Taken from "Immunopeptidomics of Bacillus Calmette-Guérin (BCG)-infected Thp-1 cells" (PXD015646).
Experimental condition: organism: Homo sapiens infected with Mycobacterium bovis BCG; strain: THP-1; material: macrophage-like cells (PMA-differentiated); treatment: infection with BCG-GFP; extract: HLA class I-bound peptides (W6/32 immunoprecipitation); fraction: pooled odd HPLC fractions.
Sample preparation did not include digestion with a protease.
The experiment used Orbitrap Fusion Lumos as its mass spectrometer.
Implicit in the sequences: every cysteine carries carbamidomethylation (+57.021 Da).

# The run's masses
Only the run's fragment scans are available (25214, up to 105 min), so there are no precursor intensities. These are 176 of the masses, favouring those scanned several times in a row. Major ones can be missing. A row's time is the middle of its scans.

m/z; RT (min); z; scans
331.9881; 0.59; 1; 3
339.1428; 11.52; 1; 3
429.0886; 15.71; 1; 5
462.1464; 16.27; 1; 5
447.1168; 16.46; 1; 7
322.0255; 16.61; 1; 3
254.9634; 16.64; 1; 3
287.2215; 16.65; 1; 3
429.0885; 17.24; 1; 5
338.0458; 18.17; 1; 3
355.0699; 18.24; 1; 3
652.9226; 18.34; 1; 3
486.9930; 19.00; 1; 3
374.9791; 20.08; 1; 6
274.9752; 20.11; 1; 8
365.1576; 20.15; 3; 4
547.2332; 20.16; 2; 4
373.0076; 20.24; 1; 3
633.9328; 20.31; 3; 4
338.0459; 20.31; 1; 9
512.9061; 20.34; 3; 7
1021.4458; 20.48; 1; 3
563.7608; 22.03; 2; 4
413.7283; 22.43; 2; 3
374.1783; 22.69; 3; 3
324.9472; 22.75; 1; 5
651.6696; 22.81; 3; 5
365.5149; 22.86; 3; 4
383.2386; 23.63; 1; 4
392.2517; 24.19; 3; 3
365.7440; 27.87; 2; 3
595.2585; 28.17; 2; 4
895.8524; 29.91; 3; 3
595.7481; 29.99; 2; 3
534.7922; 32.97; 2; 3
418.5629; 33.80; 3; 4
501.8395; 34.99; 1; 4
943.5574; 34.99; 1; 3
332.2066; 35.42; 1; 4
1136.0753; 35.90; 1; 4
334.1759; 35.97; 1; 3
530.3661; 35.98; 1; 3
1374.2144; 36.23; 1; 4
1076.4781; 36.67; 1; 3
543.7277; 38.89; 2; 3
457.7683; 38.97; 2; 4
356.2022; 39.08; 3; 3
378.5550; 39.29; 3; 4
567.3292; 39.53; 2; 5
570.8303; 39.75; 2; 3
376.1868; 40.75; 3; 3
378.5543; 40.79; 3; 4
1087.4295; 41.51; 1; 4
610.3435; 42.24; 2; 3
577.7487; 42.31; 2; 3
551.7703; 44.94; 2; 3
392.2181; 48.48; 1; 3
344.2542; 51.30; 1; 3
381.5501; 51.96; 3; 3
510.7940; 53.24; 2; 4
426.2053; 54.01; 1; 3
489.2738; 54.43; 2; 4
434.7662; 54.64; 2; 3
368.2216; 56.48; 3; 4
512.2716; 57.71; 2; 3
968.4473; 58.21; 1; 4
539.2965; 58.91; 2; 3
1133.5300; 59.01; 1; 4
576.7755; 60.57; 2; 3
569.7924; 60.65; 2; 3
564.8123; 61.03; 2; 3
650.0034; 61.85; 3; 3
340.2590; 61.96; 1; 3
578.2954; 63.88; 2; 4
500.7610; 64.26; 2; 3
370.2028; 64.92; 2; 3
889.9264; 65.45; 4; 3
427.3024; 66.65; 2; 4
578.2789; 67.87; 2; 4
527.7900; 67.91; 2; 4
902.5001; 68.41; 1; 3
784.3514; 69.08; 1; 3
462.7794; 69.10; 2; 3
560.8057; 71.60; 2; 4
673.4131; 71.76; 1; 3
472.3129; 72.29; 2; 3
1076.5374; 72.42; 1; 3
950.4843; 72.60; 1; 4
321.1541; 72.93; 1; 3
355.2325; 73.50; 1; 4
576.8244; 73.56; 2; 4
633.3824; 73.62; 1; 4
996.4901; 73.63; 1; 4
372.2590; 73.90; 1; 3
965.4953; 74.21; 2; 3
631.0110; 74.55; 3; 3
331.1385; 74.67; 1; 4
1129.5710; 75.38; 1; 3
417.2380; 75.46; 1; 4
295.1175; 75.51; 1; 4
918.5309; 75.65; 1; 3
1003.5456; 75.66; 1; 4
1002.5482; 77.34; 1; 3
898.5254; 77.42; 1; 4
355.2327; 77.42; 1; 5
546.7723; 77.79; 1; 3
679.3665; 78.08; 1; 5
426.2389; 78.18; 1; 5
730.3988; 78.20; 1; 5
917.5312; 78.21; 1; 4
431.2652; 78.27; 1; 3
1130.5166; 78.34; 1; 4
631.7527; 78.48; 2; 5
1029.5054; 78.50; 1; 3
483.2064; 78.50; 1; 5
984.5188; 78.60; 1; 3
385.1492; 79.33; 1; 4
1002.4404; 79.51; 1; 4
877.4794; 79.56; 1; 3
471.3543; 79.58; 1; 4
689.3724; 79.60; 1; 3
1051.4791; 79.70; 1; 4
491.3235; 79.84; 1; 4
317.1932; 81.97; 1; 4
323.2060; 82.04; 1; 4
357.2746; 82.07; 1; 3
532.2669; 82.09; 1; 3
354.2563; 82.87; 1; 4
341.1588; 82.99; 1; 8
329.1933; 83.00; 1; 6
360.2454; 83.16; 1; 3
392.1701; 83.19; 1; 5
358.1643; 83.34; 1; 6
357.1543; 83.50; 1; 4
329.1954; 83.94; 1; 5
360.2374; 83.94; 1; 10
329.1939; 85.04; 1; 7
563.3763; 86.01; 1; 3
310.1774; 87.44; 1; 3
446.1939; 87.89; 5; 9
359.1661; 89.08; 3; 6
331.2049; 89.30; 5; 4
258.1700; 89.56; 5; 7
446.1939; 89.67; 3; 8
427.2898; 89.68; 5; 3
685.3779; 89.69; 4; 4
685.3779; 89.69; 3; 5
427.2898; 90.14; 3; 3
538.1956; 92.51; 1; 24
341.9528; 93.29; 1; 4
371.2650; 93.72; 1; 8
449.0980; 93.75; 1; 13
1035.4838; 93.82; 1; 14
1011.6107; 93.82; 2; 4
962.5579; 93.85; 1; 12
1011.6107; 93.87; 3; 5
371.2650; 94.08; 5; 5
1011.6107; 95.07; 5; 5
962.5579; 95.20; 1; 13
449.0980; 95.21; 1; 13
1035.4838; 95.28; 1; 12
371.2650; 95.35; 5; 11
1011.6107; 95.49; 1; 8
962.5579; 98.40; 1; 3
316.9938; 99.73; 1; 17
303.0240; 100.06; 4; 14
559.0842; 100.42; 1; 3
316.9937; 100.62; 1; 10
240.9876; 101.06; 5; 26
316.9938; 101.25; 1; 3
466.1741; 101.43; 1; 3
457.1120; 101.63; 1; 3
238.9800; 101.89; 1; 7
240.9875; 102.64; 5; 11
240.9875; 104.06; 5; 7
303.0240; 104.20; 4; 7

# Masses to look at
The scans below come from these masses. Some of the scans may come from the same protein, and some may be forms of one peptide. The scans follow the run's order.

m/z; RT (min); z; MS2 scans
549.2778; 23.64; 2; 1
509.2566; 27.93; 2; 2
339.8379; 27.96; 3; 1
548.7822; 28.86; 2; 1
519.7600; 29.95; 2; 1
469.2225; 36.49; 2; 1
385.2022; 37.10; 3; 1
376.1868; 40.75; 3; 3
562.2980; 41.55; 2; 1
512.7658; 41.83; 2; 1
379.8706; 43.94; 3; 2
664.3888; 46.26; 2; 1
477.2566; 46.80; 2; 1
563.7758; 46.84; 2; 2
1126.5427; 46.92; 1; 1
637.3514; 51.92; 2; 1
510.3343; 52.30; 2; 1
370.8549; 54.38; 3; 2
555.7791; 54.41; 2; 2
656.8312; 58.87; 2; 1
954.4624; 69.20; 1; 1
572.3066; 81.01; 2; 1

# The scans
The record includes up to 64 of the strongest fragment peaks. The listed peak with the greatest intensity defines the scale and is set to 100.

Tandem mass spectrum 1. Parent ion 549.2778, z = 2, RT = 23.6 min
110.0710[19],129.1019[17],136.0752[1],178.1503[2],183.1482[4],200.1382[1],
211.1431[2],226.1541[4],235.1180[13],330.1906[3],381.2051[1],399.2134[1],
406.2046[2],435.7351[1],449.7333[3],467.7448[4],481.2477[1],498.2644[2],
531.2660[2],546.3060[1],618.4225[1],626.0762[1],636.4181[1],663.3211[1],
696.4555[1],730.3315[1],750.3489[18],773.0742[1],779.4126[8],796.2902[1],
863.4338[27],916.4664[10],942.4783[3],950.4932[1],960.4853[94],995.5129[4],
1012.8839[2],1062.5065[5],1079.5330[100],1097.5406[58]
Candidate: HPLSTRSHY (99%)
Protein: SPRY domain-containing protein 3 (SPRYD3, Q8NCJ5, Homo sapiens)
Fragment ions: {"663.32": "y5", "750.35": "y6", "863.43": "y7", "960.49": "y8", "235.12": "b2", "779.41": "b7", "916.47": "b8", "942.48": "y8-H2O", "330.19": "b3-H2O", "381.21": "b7-H2O 2+", "449.73": "b8-H2O 2+", "1097.54": "p", "183.15": "internal-PL-CO", "211.14": "internal-PL", "110.07": "immonium H", "136.08": "immonium Y"}

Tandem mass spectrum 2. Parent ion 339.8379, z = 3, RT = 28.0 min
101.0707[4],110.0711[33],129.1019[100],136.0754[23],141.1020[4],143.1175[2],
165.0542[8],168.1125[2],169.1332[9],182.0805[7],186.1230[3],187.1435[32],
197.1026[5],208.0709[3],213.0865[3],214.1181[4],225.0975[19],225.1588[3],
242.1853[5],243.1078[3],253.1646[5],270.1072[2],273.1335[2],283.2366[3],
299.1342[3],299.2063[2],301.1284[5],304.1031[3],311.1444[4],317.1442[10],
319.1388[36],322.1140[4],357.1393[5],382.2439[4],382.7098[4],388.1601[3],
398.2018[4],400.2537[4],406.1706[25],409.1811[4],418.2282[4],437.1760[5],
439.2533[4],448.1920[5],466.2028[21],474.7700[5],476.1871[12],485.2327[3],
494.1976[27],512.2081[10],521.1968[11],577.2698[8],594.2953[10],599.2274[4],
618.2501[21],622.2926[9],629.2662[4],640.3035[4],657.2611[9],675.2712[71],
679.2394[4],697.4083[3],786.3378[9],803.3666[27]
Candidate: TLKGPDSHY (99%)
Protein: BTB/POZ domain-containing protein 1 (BTBD1, Q9H0C5, Homo sapiens) (or a close relative)
Fragment ions: {"182.08": "y1", "319.14": "y2", "406.17": "y3", "521.20": "y4", "618.25": "y5", "675.27": "y6", "803.37": "y7", "400.25": "b4", "301.13": "y2-H2O", "388.16": "y3-H2O", "657.26": "y6-H2O", "786.34": "y7-NH3", "382.24": "b4-H2O", "187.14": "a2", "186.12": "internal-KG", "197.10": "internal-SH-CO", "213.09": "internal-PD", "225.10": "internal-SH", "242.19": "internal-LK", "270.11": "internal-GPD", "299.21": "internal-LKG", "357.14": "internal-GPDS", "398.20": "internal-KGPD", "437.18": "internal-PDSH", "110.07": "immonium H", "136.08": "immonium Y"}

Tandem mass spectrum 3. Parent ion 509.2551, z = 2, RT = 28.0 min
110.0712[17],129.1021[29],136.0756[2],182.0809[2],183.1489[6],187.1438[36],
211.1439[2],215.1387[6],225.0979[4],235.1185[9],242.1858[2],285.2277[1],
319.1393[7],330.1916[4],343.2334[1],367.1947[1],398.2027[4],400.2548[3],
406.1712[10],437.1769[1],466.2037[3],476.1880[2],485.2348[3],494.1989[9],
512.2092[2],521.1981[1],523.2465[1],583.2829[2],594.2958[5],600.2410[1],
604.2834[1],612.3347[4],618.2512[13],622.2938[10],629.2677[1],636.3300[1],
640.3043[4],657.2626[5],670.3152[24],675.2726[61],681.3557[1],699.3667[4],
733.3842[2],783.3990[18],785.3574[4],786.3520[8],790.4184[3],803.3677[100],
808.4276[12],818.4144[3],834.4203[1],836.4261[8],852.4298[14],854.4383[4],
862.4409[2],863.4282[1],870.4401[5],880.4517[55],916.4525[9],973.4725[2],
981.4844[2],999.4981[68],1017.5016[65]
The same neutral mass as scan 2, in a different charge state and at about the same time. The peaks in common include that scan's b4, y1, y2, y3, y4, y5, y6 and y7.
Candidate: TLKGPDSHY (99%)
Protein: BTB/POZ domain-containing protein 1 (BTBD1, Q9H0C5, Homo sapiens) (or a close relative)
Fragment ions: {"182.08": "y1", "319.14": "y2", "406.17": "y3", "521.20": "y4", "618.25": "y5", "675.27": "y6", "803.37": "y7", "916.45": "y8", "215.14": "b2", "343.23": "b3", "400.25": "b4", "612.33": "b6", "699.37": "b7", "836.43": "b8", "600.24": "y5-H2O", "657.26": "y6-H2O", "785.36": "y7-H2O", "681.36": "b7-H2O", "818.41": "b8-H2O", "187.14": "a2", "808.43": "a8", "1017.50": "p", "225.10": "internal-SH", "242.19": "internal-LK", "398.20": "internal-KGPD", "437.18": "internal-PDSH", "110.07": "immonium H", "136.08": "immonium Y"}

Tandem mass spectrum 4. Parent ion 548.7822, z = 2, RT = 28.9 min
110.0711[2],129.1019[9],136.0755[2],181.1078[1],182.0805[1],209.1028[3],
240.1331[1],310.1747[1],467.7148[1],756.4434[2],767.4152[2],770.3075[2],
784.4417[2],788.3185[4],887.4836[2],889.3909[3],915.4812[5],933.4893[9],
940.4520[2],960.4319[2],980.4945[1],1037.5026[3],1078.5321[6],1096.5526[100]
Candidate: RPRSSTVMY (90%)
Protein: Endoplasmic reticulum lectin 1 (ERLEC1, Q96DZ1, Homo sapiens)
Fragment ions: {"182.08": "y1", "940.45": "y8", "784.44": "b7", "915.48": "b8", "767.42": "b7-NH3", "756.44": "a7", "887.48": "a8", "1096.55": "p", "136.08": "immonium Y"}

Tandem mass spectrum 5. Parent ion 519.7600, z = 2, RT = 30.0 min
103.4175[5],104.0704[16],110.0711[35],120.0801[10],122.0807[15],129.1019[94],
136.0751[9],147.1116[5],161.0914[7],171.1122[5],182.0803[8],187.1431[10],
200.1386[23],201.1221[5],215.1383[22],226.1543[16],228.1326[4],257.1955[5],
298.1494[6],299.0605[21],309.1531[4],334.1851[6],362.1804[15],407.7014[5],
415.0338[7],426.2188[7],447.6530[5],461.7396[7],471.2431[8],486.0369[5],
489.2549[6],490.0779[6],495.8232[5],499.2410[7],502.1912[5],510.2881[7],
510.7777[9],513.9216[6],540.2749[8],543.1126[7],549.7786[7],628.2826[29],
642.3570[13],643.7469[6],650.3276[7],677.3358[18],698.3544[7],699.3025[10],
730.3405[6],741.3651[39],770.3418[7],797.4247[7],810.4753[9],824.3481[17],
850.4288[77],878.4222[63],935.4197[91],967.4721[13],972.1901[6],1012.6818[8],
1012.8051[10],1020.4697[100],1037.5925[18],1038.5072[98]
Candidate: [Gln->pyro-Glu]-QLHHELHAA (99%)
Protein: DENN domain-containing protein 3 (DENND3, A2RUS2, Homo sapiens)
Fragment ions: {"161.09": "y2", "298.15": "y3", "540.27": "y5", "677.34": "y6", "407.70": "y7 2+", "362.18": "b3", "499.24": "b4", "628.28": "b5", "741.37": "b6", "878.42": "b7", "334.19": "a3", "471.24": "a4", "850.43": "a7", "1038.51": "p", "110.07": "immonium H"}

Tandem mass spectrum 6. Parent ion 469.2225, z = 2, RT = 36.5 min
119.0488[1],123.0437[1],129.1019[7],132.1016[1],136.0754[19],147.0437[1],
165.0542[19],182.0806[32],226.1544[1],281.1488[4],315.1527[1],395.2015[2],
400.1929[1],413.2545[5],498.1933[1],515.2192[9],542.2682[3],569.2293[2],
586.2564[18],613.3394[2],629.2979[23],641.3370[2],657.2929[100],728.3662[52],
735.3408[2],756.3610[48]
Candidate: DARGDAAVY (99%)
Protein: Kelch repeat and BTB domain-containing protein 11 (KBTBD11, O94819, Homo sapiens)
Fragment ions: {"182.08": "y1", "281.15": "y2", "400.19": "b4", "515.22": "b5", "586.26": "b6", "657.29": "b7", "756.36": "b8", "498.19": "b5-NH3", "569.23": "b6-NH3", "629.30": "a7", "728.37": "a8", "136.08": "immonium Y"}

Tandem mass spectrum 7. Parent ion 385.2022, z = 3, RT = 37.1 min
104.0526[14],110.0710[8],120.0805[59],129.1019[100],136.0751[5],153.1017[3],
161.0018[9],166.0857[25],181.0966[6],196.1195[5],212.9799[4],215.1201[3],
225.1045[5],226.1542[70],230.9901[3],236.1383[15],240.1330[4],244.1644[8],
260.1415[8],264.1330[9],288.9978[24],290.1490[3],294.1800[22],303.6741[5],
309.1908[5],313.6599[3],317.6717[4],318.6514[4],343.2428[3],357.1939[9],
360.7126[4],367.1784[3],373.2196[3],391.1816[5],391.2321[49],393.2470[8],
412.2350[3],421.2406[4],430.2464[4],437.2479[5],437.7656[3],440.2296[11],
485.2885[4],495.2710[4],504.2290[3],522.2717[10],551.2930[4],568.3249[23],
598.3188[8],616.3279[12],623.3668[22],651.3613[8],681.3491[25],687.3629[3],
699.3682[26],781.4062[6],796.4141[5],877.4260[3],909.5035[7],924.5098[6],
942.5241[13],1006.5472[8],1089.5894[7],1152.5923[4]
Candidate: M[Oxidation]PKMKMPKF (98%)
Protein: Neuroblast differentiation-associated protein AHNAK (AHNAK, Q09666, Homo sapiens)
Fragment ions: {"166.09": "y1", "294.18": "y2", "391.23": "y3", "196.12": "y3 2+", "522.27": "y4", "781.41": "y6", "909.50": "y7", "1006.55": "y8", "504.23": "b4", "373.22": "y3-H2O", "495.27": "y8-NH3 2+", "181.10": "b2-CH4SO", "309.19": "b3-CH4SO", "440.23": "b4-CH4SO", "568.32": "b5-CH4SO", "699.37": "b6-CH4SO", "796.41": "b7-CH4SO", "924.51": "b8-CH4SO", "357.19": "internal-PKM", "391.18": "internal-MKM", "485.29": "internal-PKMK", "616.33": "internal-PKMKM", "104.05": "immonium M", "120.08": "immonium F"}

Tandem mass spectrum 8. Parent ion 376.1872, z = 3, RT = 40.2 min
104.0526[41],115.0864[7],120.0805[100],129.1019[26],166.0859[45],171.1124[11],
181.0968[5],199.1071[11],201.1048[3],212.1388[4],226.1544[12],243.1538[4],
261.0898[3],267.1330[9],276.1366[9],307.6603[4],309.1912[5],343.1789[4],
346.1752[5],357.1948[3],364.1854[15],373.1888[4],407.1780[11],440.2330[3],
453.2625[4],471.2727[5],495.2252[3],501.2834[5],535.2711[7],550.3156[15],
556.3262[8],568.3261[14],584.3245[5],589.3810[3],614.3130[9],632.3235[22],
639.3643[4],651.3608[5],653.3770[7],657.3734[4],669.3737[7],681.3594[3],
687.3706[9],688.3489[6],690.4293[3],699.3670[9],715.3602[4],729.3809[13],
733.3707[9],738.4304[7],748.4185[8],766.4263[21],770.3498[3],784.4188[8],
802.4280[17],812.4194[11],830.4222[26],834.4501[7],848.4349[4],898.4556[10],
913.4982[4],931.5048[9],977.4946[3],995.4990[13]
Candidate: MPKM[Oxidation]KMPTF (98%)
Protein: Neuroblast differentiation-associated protein AHNAK (AHNAK, Q09666, Homo sapiens)
Fragment ions: {"166.09": "y1", "267.13": "y2", "364.19": "y3", "495.23": "y4", "770.35": "y6", "898.46": "y7", "995.50": "y8", "357.19": "b3", "632.32": "b5", "346.18": "y3-H2O", "834.45": "y7-CH4SO", "931.50": "y8-CH4SO", "977.49": "y8-H2O", "440.23": "b4-CH4SO", "568.33": "b5-CH4SO", "614.31": "b5-H2O", "307.66": "b5-H2O 2+", "699.37": "b6-CH4SO", "201.10": "a2", "171.11": "internal-PT-CO", "181.10": "internal-PT-H2O", "199.11": "internal-PT", "226.15": "internal-PK", "276.14": "internal-KM[Oxidation]", "373.19": "internal-PKM[Oxidation]", "407.18": "internal-M[Oxidation]KM", "501.28": "internal-PKM[Oxidation]K", "535.27": "internal-KM[Oxidation]KM", "729.38": "internal-PKM[Oxidation]KMP", "104.05": "immonium M", "120.08": "immonium F"}

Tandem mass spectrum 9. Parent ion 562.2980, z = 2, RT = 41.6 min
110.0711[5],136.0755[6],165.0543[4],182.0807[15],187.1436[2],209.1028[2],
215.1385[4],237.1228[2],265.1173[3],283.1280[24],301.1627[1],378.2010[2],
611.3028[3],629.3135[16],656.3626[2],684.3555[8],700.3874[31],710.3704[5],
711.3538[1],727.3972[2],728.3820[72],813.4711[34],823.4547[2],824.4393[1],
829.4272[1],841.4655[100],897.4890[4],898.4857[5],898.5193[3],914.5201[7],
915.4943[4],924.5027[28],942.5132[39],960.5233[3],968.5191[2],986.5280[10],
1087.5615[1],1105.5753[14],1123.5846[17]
Candidate: HARYTVLTY (99%)
Protein: Proteasome activator complex subunit 4 (PSME4, Q14997, Homo sapiens)
Fragment ions: {"182.08": "y1", "283.13": "y2", "915.49": "y7", "986.53": "y8", "209.10": "b2", "629.31": "b5", "728.38": "b6", "841.47": "b7", "942.51": "b8", "265.12": "y2-H2O", "378.20": "y3-H2O", "897.49": "y7-H2O", "968.52": "y8-H2O", "611.30": "b5-H2O", "710.37": "b6-H2O", "711.35": "b6-NH3", "823.45": "b7-H2O", "824.44": "b7-NH3", "924.50": "b8-H2O", "700.39": "a6", "813.47": "a7", "914.52": "a8", "1123.58": "p", "187.14": "internal-LT-CO", "215.14": "internal-LT", "110.07": "immonium H", "136.08": "immonium Y"}

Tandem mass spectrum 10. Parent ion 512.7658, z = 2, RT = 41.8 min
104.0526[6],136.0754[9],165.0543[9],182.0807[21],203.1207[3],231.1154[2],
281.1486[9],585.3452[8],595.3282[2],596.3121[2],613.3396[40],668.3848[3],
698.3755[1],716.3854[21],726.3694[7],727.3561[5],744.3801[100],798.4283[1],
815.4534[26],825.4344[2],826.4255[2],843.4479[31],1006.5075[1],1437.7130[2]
Candidate: QARASVMVY (99%)
Protein: Ena/VASP-like protein (EVL, Q9UI08, Homo sapiens)
Fragment ions: {"182.08": "y1", "281.15": "y2", "613.34": "b6", "744.38": "b7", "843.45": "b8", "595.33": "b6-H2O", "596.31": "b6-NH3", "726.37": "b7-H2O", "727.36": "b7-NH3", "826.43": "b8-NH3", "585.35": "a6", "716.39": "a7", "815.45": "a8", "203.12": "internal-VM-CO", "231.12": "internal-VM", "104.05": "immonium M", "136.08": "immonium Y"}

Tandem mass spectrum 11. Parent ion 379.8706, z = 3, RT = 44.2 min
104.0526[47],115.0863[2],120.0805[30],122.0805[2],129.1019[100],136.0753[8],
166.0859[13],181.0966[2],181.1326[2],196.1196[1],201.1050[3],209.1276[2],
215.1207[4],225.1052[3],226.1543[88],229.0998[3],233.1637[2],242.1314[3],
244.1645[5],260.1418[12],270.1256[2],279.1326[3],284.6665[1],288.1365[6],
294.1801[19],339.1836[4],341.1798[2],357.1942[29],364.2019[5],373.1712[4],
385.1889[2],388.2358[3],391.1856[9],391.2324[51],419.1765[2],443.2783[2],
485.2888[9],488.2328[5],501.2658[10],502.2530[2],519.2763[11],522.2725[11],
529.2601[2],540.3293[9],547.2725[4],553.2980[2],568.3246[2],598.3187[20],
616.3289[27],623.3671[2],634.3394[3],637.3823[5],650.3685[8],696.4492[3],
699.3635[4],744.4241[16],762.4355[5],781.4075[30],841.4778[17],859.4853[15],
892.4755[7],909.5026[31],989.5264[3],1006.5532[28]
Against scan 7, the neutral mass is about 15.99 Da lighter. Shared peaks include scan 7's y1, y2, y3, y3 2+, y4, y6, y7 and y8. Moved by the same mass: that scan's b4 to 488.23.
Candidate: MPKMKMPKF (99%)
Protein: Neuroblast differentiation-associated protein AHNAK (AHNAK, Q09666, Homo sapiens)
Fragment ions: {"166.09": "y1", "294.18": "y2", "391.23": "y3", "196.12": "y3 2+", "522.27": "y4", "650.37": "y5", "781.41": "y6", "909.50": "y7", "1006.55": "y8", "229.10": "b2", "357.19": "b3", "488.23": "b4", "616.33": "b5", "892.48": "y7-NH3", "989.53": "y8-NH3", "339.18": "b3-H2O", "598.32": "b5-H2O", "201.11": "a2", "226.15": "internal-PK", "260.14": "internal-KM", "388.24": "internal-KMK", "485.29": "internal-PKMK", "519.28": "internal-KMKM", "104.05": "immonium M", "120.08": "immonium F"}

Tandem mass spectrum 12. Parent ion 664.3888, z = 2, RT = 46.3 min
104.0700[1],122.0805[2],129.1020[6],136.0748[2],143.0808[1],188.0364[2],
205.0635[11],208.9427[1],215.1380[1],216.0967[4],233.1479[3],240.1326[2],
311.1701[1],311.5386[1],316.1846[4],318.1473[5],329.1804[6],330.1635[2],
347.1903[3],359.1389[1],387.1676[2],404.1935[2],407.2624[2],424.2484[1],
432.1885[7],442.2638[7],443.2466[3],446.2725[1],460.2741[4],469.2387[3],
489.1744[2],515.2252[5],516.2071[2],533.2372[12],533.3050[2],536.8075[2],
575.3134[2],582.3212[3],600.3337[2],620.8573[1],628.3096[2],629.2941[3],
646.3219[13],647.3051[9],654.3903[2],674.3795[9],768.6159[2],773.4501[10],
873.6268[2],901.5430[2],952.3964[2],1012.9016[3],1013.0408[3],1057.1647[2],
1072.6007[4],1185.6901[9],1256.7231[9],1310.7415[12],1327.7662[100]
Candidate: AALGNKVVESLRA (99%)
Protein: Interleukin enhancer-binding factor 2 (ILF2, Q12905, Homo sapiens)
Fragment ions: {"446.27": "y4", "575.31": "y5", "674.38": "y6", "773.45": "y7", "901.54": "y8", "1072.60": "y10", "536.81": "y10 2+", "1185.69": "y11", "1256.72": "y12", "143.08": "b2", "654.39": "b7", "329.18": "y6-NH3 2+", "1327.77": "p", "330.16": "internal-ESL"}

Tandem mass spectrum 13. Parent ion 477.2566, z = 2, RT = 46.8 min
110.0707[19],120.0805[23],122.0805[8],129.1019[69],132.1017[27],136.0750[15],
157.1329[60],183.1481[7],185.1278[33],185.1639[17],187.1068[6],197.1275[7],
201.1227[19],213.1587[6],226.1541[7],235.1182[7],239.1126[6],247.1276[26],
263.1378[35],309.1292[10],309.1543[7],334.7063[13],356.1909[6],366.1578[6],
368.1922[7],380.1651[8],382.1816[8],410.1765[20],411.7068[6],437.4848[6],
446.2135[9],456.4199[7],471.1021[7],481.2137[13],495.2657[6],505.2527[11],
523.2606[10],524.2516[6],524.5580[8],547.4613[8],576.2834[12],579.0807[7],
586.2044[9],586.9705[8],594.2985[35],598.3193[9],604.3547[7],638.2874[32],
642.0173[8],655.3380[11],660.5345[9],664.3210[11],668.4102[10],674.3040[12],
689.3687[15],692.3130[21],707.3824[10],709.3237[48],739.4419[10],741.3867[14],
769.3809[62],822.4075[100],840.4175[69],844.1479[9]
Candidate: LANGHTLDL (99%)
Protein: Basement membrane-specific heparan sulfate proteoglycan core protein (HSPG2, P98160, Homo sapiens)
Fragment ions: {"132.10": "y1", "247.13": "y2", "598.32": "y5", "655.34": "y6", "769.38": "y7", "840.42": "y8", "185.13": "b2", "356.19": "b4", "594.30": "b6", "707.38": "b7", "822.41": "b8", "411.71": "b8 2+", "576.28": "b6-H2O", "689.37": "b7-H2O", "157.13": "a2", "239.11": "internal-HT", "309.13": "internal-NGH", "380.17": "internal-ANGH", "410.18": "internal-NGHT", "110.07": "immonium H"}

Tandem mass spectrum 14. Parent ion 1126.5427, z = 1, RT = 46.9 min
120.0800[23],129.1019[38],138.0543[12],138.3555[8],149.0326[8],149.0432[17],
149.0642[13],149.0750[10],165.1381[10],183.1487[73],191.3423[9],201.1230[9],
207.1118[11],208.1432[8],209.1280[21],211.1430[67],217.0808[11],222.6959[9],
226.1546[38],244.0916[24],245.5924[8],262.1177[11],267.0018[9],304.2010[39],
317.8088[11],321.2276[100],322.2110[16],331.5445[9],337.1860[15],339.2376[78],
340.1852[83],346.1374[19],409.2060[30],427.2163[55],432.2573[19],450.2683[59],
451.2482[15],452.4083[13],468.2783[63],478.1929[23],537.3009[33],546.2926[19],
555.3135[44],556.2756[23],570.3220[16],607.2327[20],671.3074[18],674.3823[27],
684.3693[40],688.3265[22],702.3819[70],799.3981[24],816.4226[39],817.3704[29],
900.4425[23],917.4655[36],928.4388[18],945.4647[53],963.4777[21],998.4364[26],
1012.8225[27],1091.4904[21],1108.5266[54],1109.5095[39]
Candidate: KPIESFNEY (99%)
Protein: SEC23-interacting protein (SEC23IP, Q9Y6Y8, Homo sapiens) (or a close relative)
Fragment ions: {"998.44": "y8", "226.15": "b2", "339.24": "b3", "468.28": "b4", "555.31": "b5", "702.38": "b6", "816.42": "b7", "945.46": "b8", "450.27": "b4-H2O", "451.25": "b4-NH3", "537.30": "b5-H2O", "684.37": "b6-H2O", "799.40": "b7-NH3", "928.44": "b8-NH3", "674.38": "a6", "917.47": "a8", "1108.53": "p-H2O", "1109.51": "p-NH3", "340.19": "internal-PIE", "427.22": "internal-PIES", "478.19": "internal-ESFN", "688.33": "internal-PIESFN", "120.08": "immonium F"}

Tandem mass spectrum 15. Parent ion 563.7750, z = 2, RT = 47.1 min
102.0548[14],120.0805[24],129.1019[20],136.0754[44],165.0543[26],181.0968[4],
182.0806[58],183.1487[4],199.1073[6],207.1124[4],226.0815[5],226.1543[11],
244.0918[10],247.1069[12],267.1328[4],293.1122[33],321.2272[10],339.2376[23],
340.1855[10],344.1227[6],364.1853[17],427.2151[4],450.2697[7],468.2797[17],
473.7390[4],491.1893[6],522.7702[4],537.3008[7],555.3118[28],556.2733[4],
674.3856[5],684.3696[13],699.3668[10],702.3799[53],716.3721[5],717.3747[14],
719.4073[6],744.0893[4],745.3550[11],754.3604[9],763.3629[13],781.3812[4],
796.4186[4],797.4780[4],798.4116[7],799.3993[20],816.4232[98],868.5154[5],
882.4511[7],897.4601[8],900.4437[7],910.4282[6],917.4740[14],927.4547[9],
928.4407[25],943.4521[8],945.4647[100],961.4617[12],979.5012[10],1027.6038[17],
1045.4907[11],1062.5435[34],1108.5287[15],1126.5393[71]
The same neutral mass as scan 14, in a different charge state and at about the same time. Shared peaks include scan 14's b2, b3, b4, b5, b6, b7 and b8.
Candidate: KPIESFNEY (99%)
Protein: SEC23-interacting protein (SEC23IP, Q9Y6Y8, Homo sapiens) (or a close relative)
Fragment ions: {"182.08": "y1", "226.15": "b2", "339.24": "b3", "468.28": "b4", "555.31": "b5", "702.38": "b6", "816.42": "b7", "945.46": "b8", "293.11": "y2-H2O", "321.23": "b3-H2O", "450.27": "b4-H2O", "537.30": "b5-H2O", "684.37": "b6-H2O", "798.41": "b7-H2O", "799.40": "b7-NH3", "927.45": "b8-H2O", "928.44": "b8-NH3", "674.39": "a6", "917.47": "a8", "1126.54": "p", "226.08": "internal-NE-H2O", "244.09": "internal-NE", "340.19": "internal-PIE", "427.22": "internal-PIES", "102.05": "immonium E", "120.08": "immonium F", "136.08": "immonium Y"}
Further peaks fit a co-eluting peptide: M[Oxidation]PKMKMPTF, 2+, precursor 563.78. Ions: y2 267.13, y3 364.19, y6 754.36, b6 763.36, y7 882.45, b8 961.46, y8 979.50

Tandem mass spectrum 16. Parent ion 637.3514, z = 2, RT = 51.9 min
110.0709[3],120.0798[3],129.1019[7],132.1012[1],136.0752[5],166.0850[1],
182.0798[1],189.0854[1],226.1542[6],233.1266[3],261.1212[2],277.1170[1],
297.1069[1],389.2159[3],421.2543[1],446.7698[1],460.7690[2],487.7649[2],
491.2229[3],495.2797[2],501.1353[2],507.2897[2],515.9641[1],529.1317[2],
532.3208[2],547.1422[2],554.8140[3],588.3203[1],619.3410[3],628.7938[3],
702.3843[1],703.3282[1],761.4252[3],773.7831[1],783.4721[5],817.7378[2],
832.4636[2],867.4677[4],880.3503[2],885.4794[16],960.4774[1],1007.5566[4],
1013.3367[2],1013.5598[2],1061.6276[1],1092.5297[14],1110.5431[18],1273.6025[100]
Candidate: YPKPALLHSTF (99%)
Protein: Tryptophan--tRNA ligase, cytoplasmic (WARS1, P23381, Homo sapiens)
Fragment ions: {"166.09": "y1", "491.22": "y4", "885.48": "y8", "507.29": "y9 2+", "261.12": "b2", "389.22": "b3", "783.47": "b7", "460.77": "b8 2+", "1007.56": "b9", "554.81": "b10 2+", "867.47": "y8-H2O", "495.28": "b9-H2O 2+", "233.13": "a2", "532.32": "internal-PALLH", "110.07": "immonium H", "120.08": "immonium F", "136.08": "immonium Y"}

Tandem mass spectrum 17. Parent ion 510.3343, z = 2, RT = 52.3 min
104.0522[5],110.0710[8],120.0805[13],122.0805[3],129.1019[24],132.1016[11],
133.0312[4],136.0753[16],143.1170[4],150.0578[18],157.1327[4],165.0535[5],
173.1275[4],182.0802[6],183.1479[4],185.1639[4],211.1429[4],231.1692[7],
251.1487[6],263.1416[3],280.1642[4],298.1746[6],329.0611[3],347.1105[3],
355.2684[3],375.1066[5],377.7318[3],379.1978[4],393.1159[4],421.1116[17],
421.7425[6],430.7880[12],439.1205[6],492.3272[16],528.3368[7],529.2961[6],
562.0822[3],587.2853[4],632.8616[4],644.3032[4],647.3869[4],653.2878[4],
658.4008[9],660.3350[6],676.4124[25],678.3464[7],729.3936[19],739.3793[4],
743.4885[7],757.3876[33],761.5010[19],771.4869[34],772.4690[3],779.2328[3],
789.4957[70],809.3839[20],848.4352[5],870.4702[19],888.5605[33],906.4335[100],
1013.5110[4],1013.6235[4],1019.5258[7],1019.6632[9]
Candidate: KLLHPSLVL (99%)
Protein: Alpha-2-macroglobulin (A2M, P01023, Homo sapiens)
Fragment ions: {"132.10": "y1", "231.17": "y2", "528.34": "y5", "355.27": "b3", "492.33": "b4", "676.41": "b6", "789.50": "b7", "888.56": "b8", "647.39": "y6-H2O", "658.40": "b6-H2O", "771.49": "b7-H2O", "772.47": "b7-NH3", "761.50": "a7", "1019.66": "p", "280.16": "internal-PSL-H2O", "298.17": "internal-PSL", "110.07": "immonium H"}

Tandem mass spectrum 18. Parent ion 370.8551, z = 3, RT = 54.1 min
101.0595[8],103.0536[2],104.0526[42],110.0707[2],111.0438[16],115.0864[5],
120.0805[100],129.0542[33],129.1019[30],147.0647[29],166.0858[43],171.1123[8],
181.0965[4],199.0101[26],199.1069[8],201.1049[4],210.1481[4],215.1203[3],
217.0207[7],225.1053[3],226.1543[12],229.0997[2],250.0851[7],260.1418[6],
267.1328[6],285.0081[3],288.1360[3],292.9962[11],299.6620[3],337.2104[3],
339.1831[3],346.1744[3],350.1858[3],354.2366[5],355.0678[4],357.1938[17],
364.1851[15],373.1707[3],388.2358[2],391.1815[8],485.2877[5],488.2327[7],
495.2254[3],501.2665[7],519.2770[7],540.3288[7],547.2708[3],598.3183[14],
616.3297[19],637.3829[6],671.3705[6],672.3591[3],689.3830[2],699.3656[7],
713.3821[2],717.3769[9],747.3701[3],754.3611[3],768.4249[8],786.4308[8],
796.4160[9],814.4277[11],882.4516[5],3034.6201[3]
Relative to scan 8, the neutral mass is about 16.00 Da lighter. The peaks in common include that scan's b3, y1, y2, y3 and y4. Shifted by that mass: that scan's b5 to 616.33, y6 to 754.36, y7 to 882.45.
Candidate: MPKMKMPTF (99%)
Protein: Neuroblast differentiation-associated protein AHNAK (AHNAK, Q09666, Homo sapiens)
Fragment ions: {"166.09": "y1", "267.13": "y2", "364.19": "y3", "495.23": "y4", "754.36": "y6", "882.45": "y7", "229.10": "b2", "357.19": "b3", "488.23": "b4", "616.33": "b5", "747.37": "b6", "346.17": "y3-H2O", "339.18": "b3-H2O", "598.32": "b5-H2O", "299.66": "b5-H2O 2+", "201.10": "a2", "171.11": "internal-PT-CO", "181.10": "internal-PT-H2O", "199.11": "internal-PT", "226.15": "internal-PK", "260.14": "internal-KM", "388.24": "internal-KMK", "391.18": "internal-MKM", "485.29": "internal-PKMK", "519.28": "internal-KMKM", "713.38": "internal-PKMKMP", "104.05": "immonium M", "120.08": "immonium F"}

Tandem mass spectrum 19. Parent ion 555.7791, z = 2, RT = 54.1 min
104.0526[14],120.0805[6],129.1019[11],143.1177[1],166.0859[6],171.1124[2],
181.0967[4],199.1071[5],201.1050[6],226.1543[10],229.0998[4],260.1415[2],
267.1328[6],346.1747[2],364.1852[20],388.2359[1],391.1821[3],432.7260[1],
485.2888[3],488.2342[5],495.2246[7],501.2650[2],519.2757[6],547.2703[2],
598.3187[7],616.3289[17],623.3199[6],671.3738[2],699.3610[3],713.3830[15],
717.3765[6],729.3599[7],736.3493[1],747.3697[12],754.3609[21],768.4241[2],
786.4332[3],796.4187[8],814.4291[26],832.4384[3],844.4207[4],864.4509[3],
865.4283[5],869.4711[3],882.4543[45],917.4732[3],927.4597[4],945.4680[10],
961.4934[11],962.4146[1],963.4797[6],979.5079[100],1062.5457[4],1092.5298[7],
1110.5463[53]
The same neutral mass as scan 18, at another charge and at about the same time. Shared peaks include that scan's b5, b6, y1, y2, y3, y4, y6 and y7.
Candidate: MPKMKMPTF (99%)
Protein: Neuroblast differentiation-associated protein AHNAK (AHNAK, Q09666, Homo sapiens)
Fragment ions: {"166.09": "y1", "267.13": "y2", "364.19": "y3", "495.22": "y4", "623.32": "y5", "754.36": "y6", "882.45": "y7", "979.51": "y8", "229.10": "b2", "488.23": "b4", "616.33": "b5", "747.37": "b6", "844.42": "b7", "945.47": "b8", "346.17": "y3-H2O", "736.35": "y6-H2O", "864.45": "y7-H2O", "865.43": "y7-NH3", "432.73": "y7-H2O 2+", "961.49": "y8-H2O", "598.32": "b5-H2O", "729.36": "b6-H2O", "927.46": "b8-H2O", "201.11": "a2", "917.47": "a8", "1110.55": "p", "171.11": "internal-PT-CO", "181.10": "internal-PT-H2O", "199.11": "internal-PT", "226.15": "internal-PK", "260.14": "internal-KM", "388.24": "internal-KMK", "391.18": "internal-MKM", "485.29": "internal-PKMK", "519.28": "internal-KMKM", "713.38": "internal-PKMKMP", "104.05": "immonium M", "120.08": "immonium F"}

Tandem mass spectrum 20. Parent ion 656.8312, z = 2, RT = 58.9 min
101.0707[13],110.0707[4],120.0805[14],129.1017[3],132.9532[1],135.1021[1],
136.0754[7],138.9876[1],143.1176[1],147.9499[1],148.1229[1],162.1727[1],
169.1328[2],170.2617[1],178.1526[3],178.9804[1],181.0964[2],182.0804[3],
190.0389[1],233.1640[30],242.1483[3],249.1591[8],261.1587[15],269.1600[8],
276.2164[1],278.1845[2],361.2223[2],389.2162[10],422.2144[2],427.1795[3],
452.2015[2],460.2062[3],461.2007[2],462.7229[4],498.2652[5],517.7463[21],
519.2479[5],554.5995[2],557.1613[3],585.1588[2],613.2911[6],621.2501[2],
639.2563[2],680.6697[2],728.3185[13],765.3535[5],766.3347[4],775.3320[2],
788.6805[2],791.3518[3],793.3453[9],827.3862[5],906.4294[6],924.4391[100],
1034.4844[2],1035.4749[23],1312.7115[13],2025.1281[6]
Candidate: FLQPVDDTQHL (99%)
Protein: Glutamate receptor ionotropic, NMDA 2D (GRIN2D, O15399, Homo sapiens)
Fragment ions: {"269.16": "y2", "498.27": "y4", "613.29": "y5", "728.32": "y6", "827.39": "y7", "924.44": "y8", "462.72": "y8 2+", "261.16": "b2", "389.22": "b3", "906.43": "y8-H2O", "1034.48": "y9-H2O", "1035.47": "y9-NH3", "517.75": "y9-H2O 2+", "233.16": "a2", "361.22": "a3", "242.15": "internal-LQ", "427.18": "internal-PVDD", "101.07": "immonium Q", "110.07": "immonium H", "120.08": "immonium F"}

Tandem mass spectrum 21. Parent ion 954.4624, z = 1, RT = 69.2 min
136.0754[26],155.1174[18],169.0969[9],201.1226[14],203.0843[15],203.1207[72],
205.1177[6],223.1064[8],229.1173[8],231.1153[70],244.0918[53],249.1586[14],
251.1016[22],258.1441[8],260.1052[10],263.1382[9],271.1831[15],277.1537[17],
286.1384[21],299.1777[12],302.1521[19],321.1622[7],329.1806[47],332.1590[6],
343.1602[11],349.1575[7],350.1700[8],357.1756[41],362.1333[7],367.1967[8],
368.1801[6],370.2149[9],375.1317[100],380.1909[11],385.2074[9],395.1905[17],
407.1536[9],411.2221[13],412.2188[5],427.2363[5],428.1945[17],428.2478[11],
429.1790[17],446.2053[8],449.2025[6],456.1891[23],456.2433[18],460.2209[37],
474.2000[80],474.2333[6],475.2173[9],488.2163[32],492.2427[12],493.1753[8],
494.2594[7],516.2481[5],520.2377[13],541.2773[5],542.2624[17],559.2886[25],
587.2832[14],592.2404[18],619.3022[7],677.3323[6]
Candidate: VMAGDIYSV (99%)
Protein: Perilipin-2 (PLIN2, Q99541, Homo sapiens)
Fragment ions: {"205.12": "y2", "368.18": "y3", "231.12": "b2", "302.15": "b3", "474.20": "b5", "587.28": "b6", "350.17": "y3-H2O", "456.19": "b5-H2O", "203.12": "a2", "446.21": "a5", "559.29": "a6", "244.09": "internal-AGD", "260.11": "internal-MAG", "286.14": "internal-GDI", "357.18": "internal-AGDI", "375.13": "internal-MAGD", "449.20": "internal-GDIY", "136.08": "immonium Y"}

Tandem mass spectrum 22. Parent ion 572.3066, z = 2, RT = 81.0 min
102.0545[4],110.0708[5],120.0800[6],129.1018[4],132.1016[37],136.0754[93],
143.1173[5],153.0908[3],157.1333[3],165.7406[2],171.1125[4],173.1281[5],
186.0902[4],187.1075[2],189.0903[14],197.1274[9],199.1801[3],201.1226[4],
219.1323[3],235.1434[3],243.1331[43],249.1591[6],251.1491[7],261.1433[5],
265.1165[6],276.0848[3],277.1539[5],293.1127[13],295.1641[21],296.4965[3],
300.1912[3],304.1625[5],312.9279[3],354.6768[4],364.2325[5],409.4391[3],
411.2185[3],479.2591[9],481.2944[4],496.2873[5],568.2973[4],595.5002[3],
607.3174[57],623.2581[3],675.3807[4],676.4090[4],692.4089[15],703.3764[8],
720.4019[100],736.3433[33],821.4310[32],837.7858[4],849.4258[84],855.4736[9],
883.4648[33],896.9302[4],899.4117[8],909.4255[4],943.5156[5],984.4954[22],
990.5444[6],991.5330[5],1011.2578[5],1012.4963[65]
Candidate: HLLDQLYEL (99%)
Protein: Neuralized-like protein 2 (NEURL2, Q9BR09, Homo sapiens)
Fragment ions: {"132.10": "y1", "261.14": "y2", "251.15": "b2", "364.23": "b3", "479.26": "b4", "607.32": "b5", "304.16": "b5 2+", "720.40": "b6", "883.46": "b7", "1012.50": "b8", "243.13": "y2-H2O", "703.38": "b6-NH3", "692.41": "a6", "855.47": "a7", "249.16": "internal-LY-CO", "265.12": "internal-YE-CO", "277.15": "internal-LY", "293.11": "internal-YE", "102.05": "immonium E", "110.07": "immonium H", "136.08": "immonium Y"}

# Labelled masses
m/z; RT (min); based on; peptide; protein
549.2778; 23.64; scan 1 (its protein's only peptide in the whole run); HPLSTRSHY; SPRYD3 (rests on one peptide)
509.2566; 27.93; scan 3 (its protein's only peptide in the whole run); TLKGPDSHY; BTBD1 (or a close relative) (rests on one peptide)
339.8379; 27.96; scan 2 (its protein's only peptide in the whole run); TLKGPDSHY; BTBD1 (or a close relative) (rests on one peptide)
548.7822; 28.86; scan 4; RPRSSTVMY; ERLEC1
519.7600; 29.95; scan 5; [Gln->pyro-Glu]-QLHHELHAA; DENND3
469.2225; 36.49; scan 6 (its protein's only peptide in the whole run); DARGDAAVY; KBTBD11 (rests on one peptide)
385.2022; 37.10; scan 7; M[Oxidation]PKMKMPKF; AHNAK
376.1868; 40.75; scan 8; MPKM[Oxidation]KMPTF; AHNAK
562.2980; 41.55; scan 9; HARYTVLTY; PSME4
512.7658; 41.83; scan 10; QARASVMVY; EVL
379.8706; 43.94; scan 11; MPKMKMPKF; AHNAK
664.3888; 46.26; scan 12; AALGNKVVESLRA; ILF2
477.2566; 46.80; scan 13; LANGHTLDL; HSPG2
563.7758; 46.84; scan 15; KPIESFNEY; SEC23IP (or a close relative)
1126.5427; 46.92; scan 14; KPIESFNEY; SEC23IP (or a close relative)
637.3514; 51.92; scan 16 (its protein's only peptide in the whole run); YPKPALLHSTF; WARS1 (rests on one peptide)
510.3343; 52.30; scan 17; KLLHPSLVL; A2M
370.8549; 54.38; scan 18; MPKMKMPTF; AHNAK
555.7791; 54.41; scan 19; MPKMKMPTF; AHNAK
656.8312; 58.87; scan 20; FLQPVDDTQHL; GRIN2D
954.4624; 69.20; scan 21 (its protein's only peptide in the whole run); VMAGDIYSV; PLIN2 (rests on one peptide)
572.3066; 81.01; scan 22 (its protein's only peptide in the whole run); HLLDQLYEL; NEURL2 (rests on one peptide)

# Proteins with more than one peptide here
- Scans 7, 8, 11, 18 and 19: 2 peptides of Neuroblast differentiation-associated protein AHNAK (AHNAK, Q09666, Homo sapiens). These scans cover residues 628-636 and 749-757 of its 5890 residues.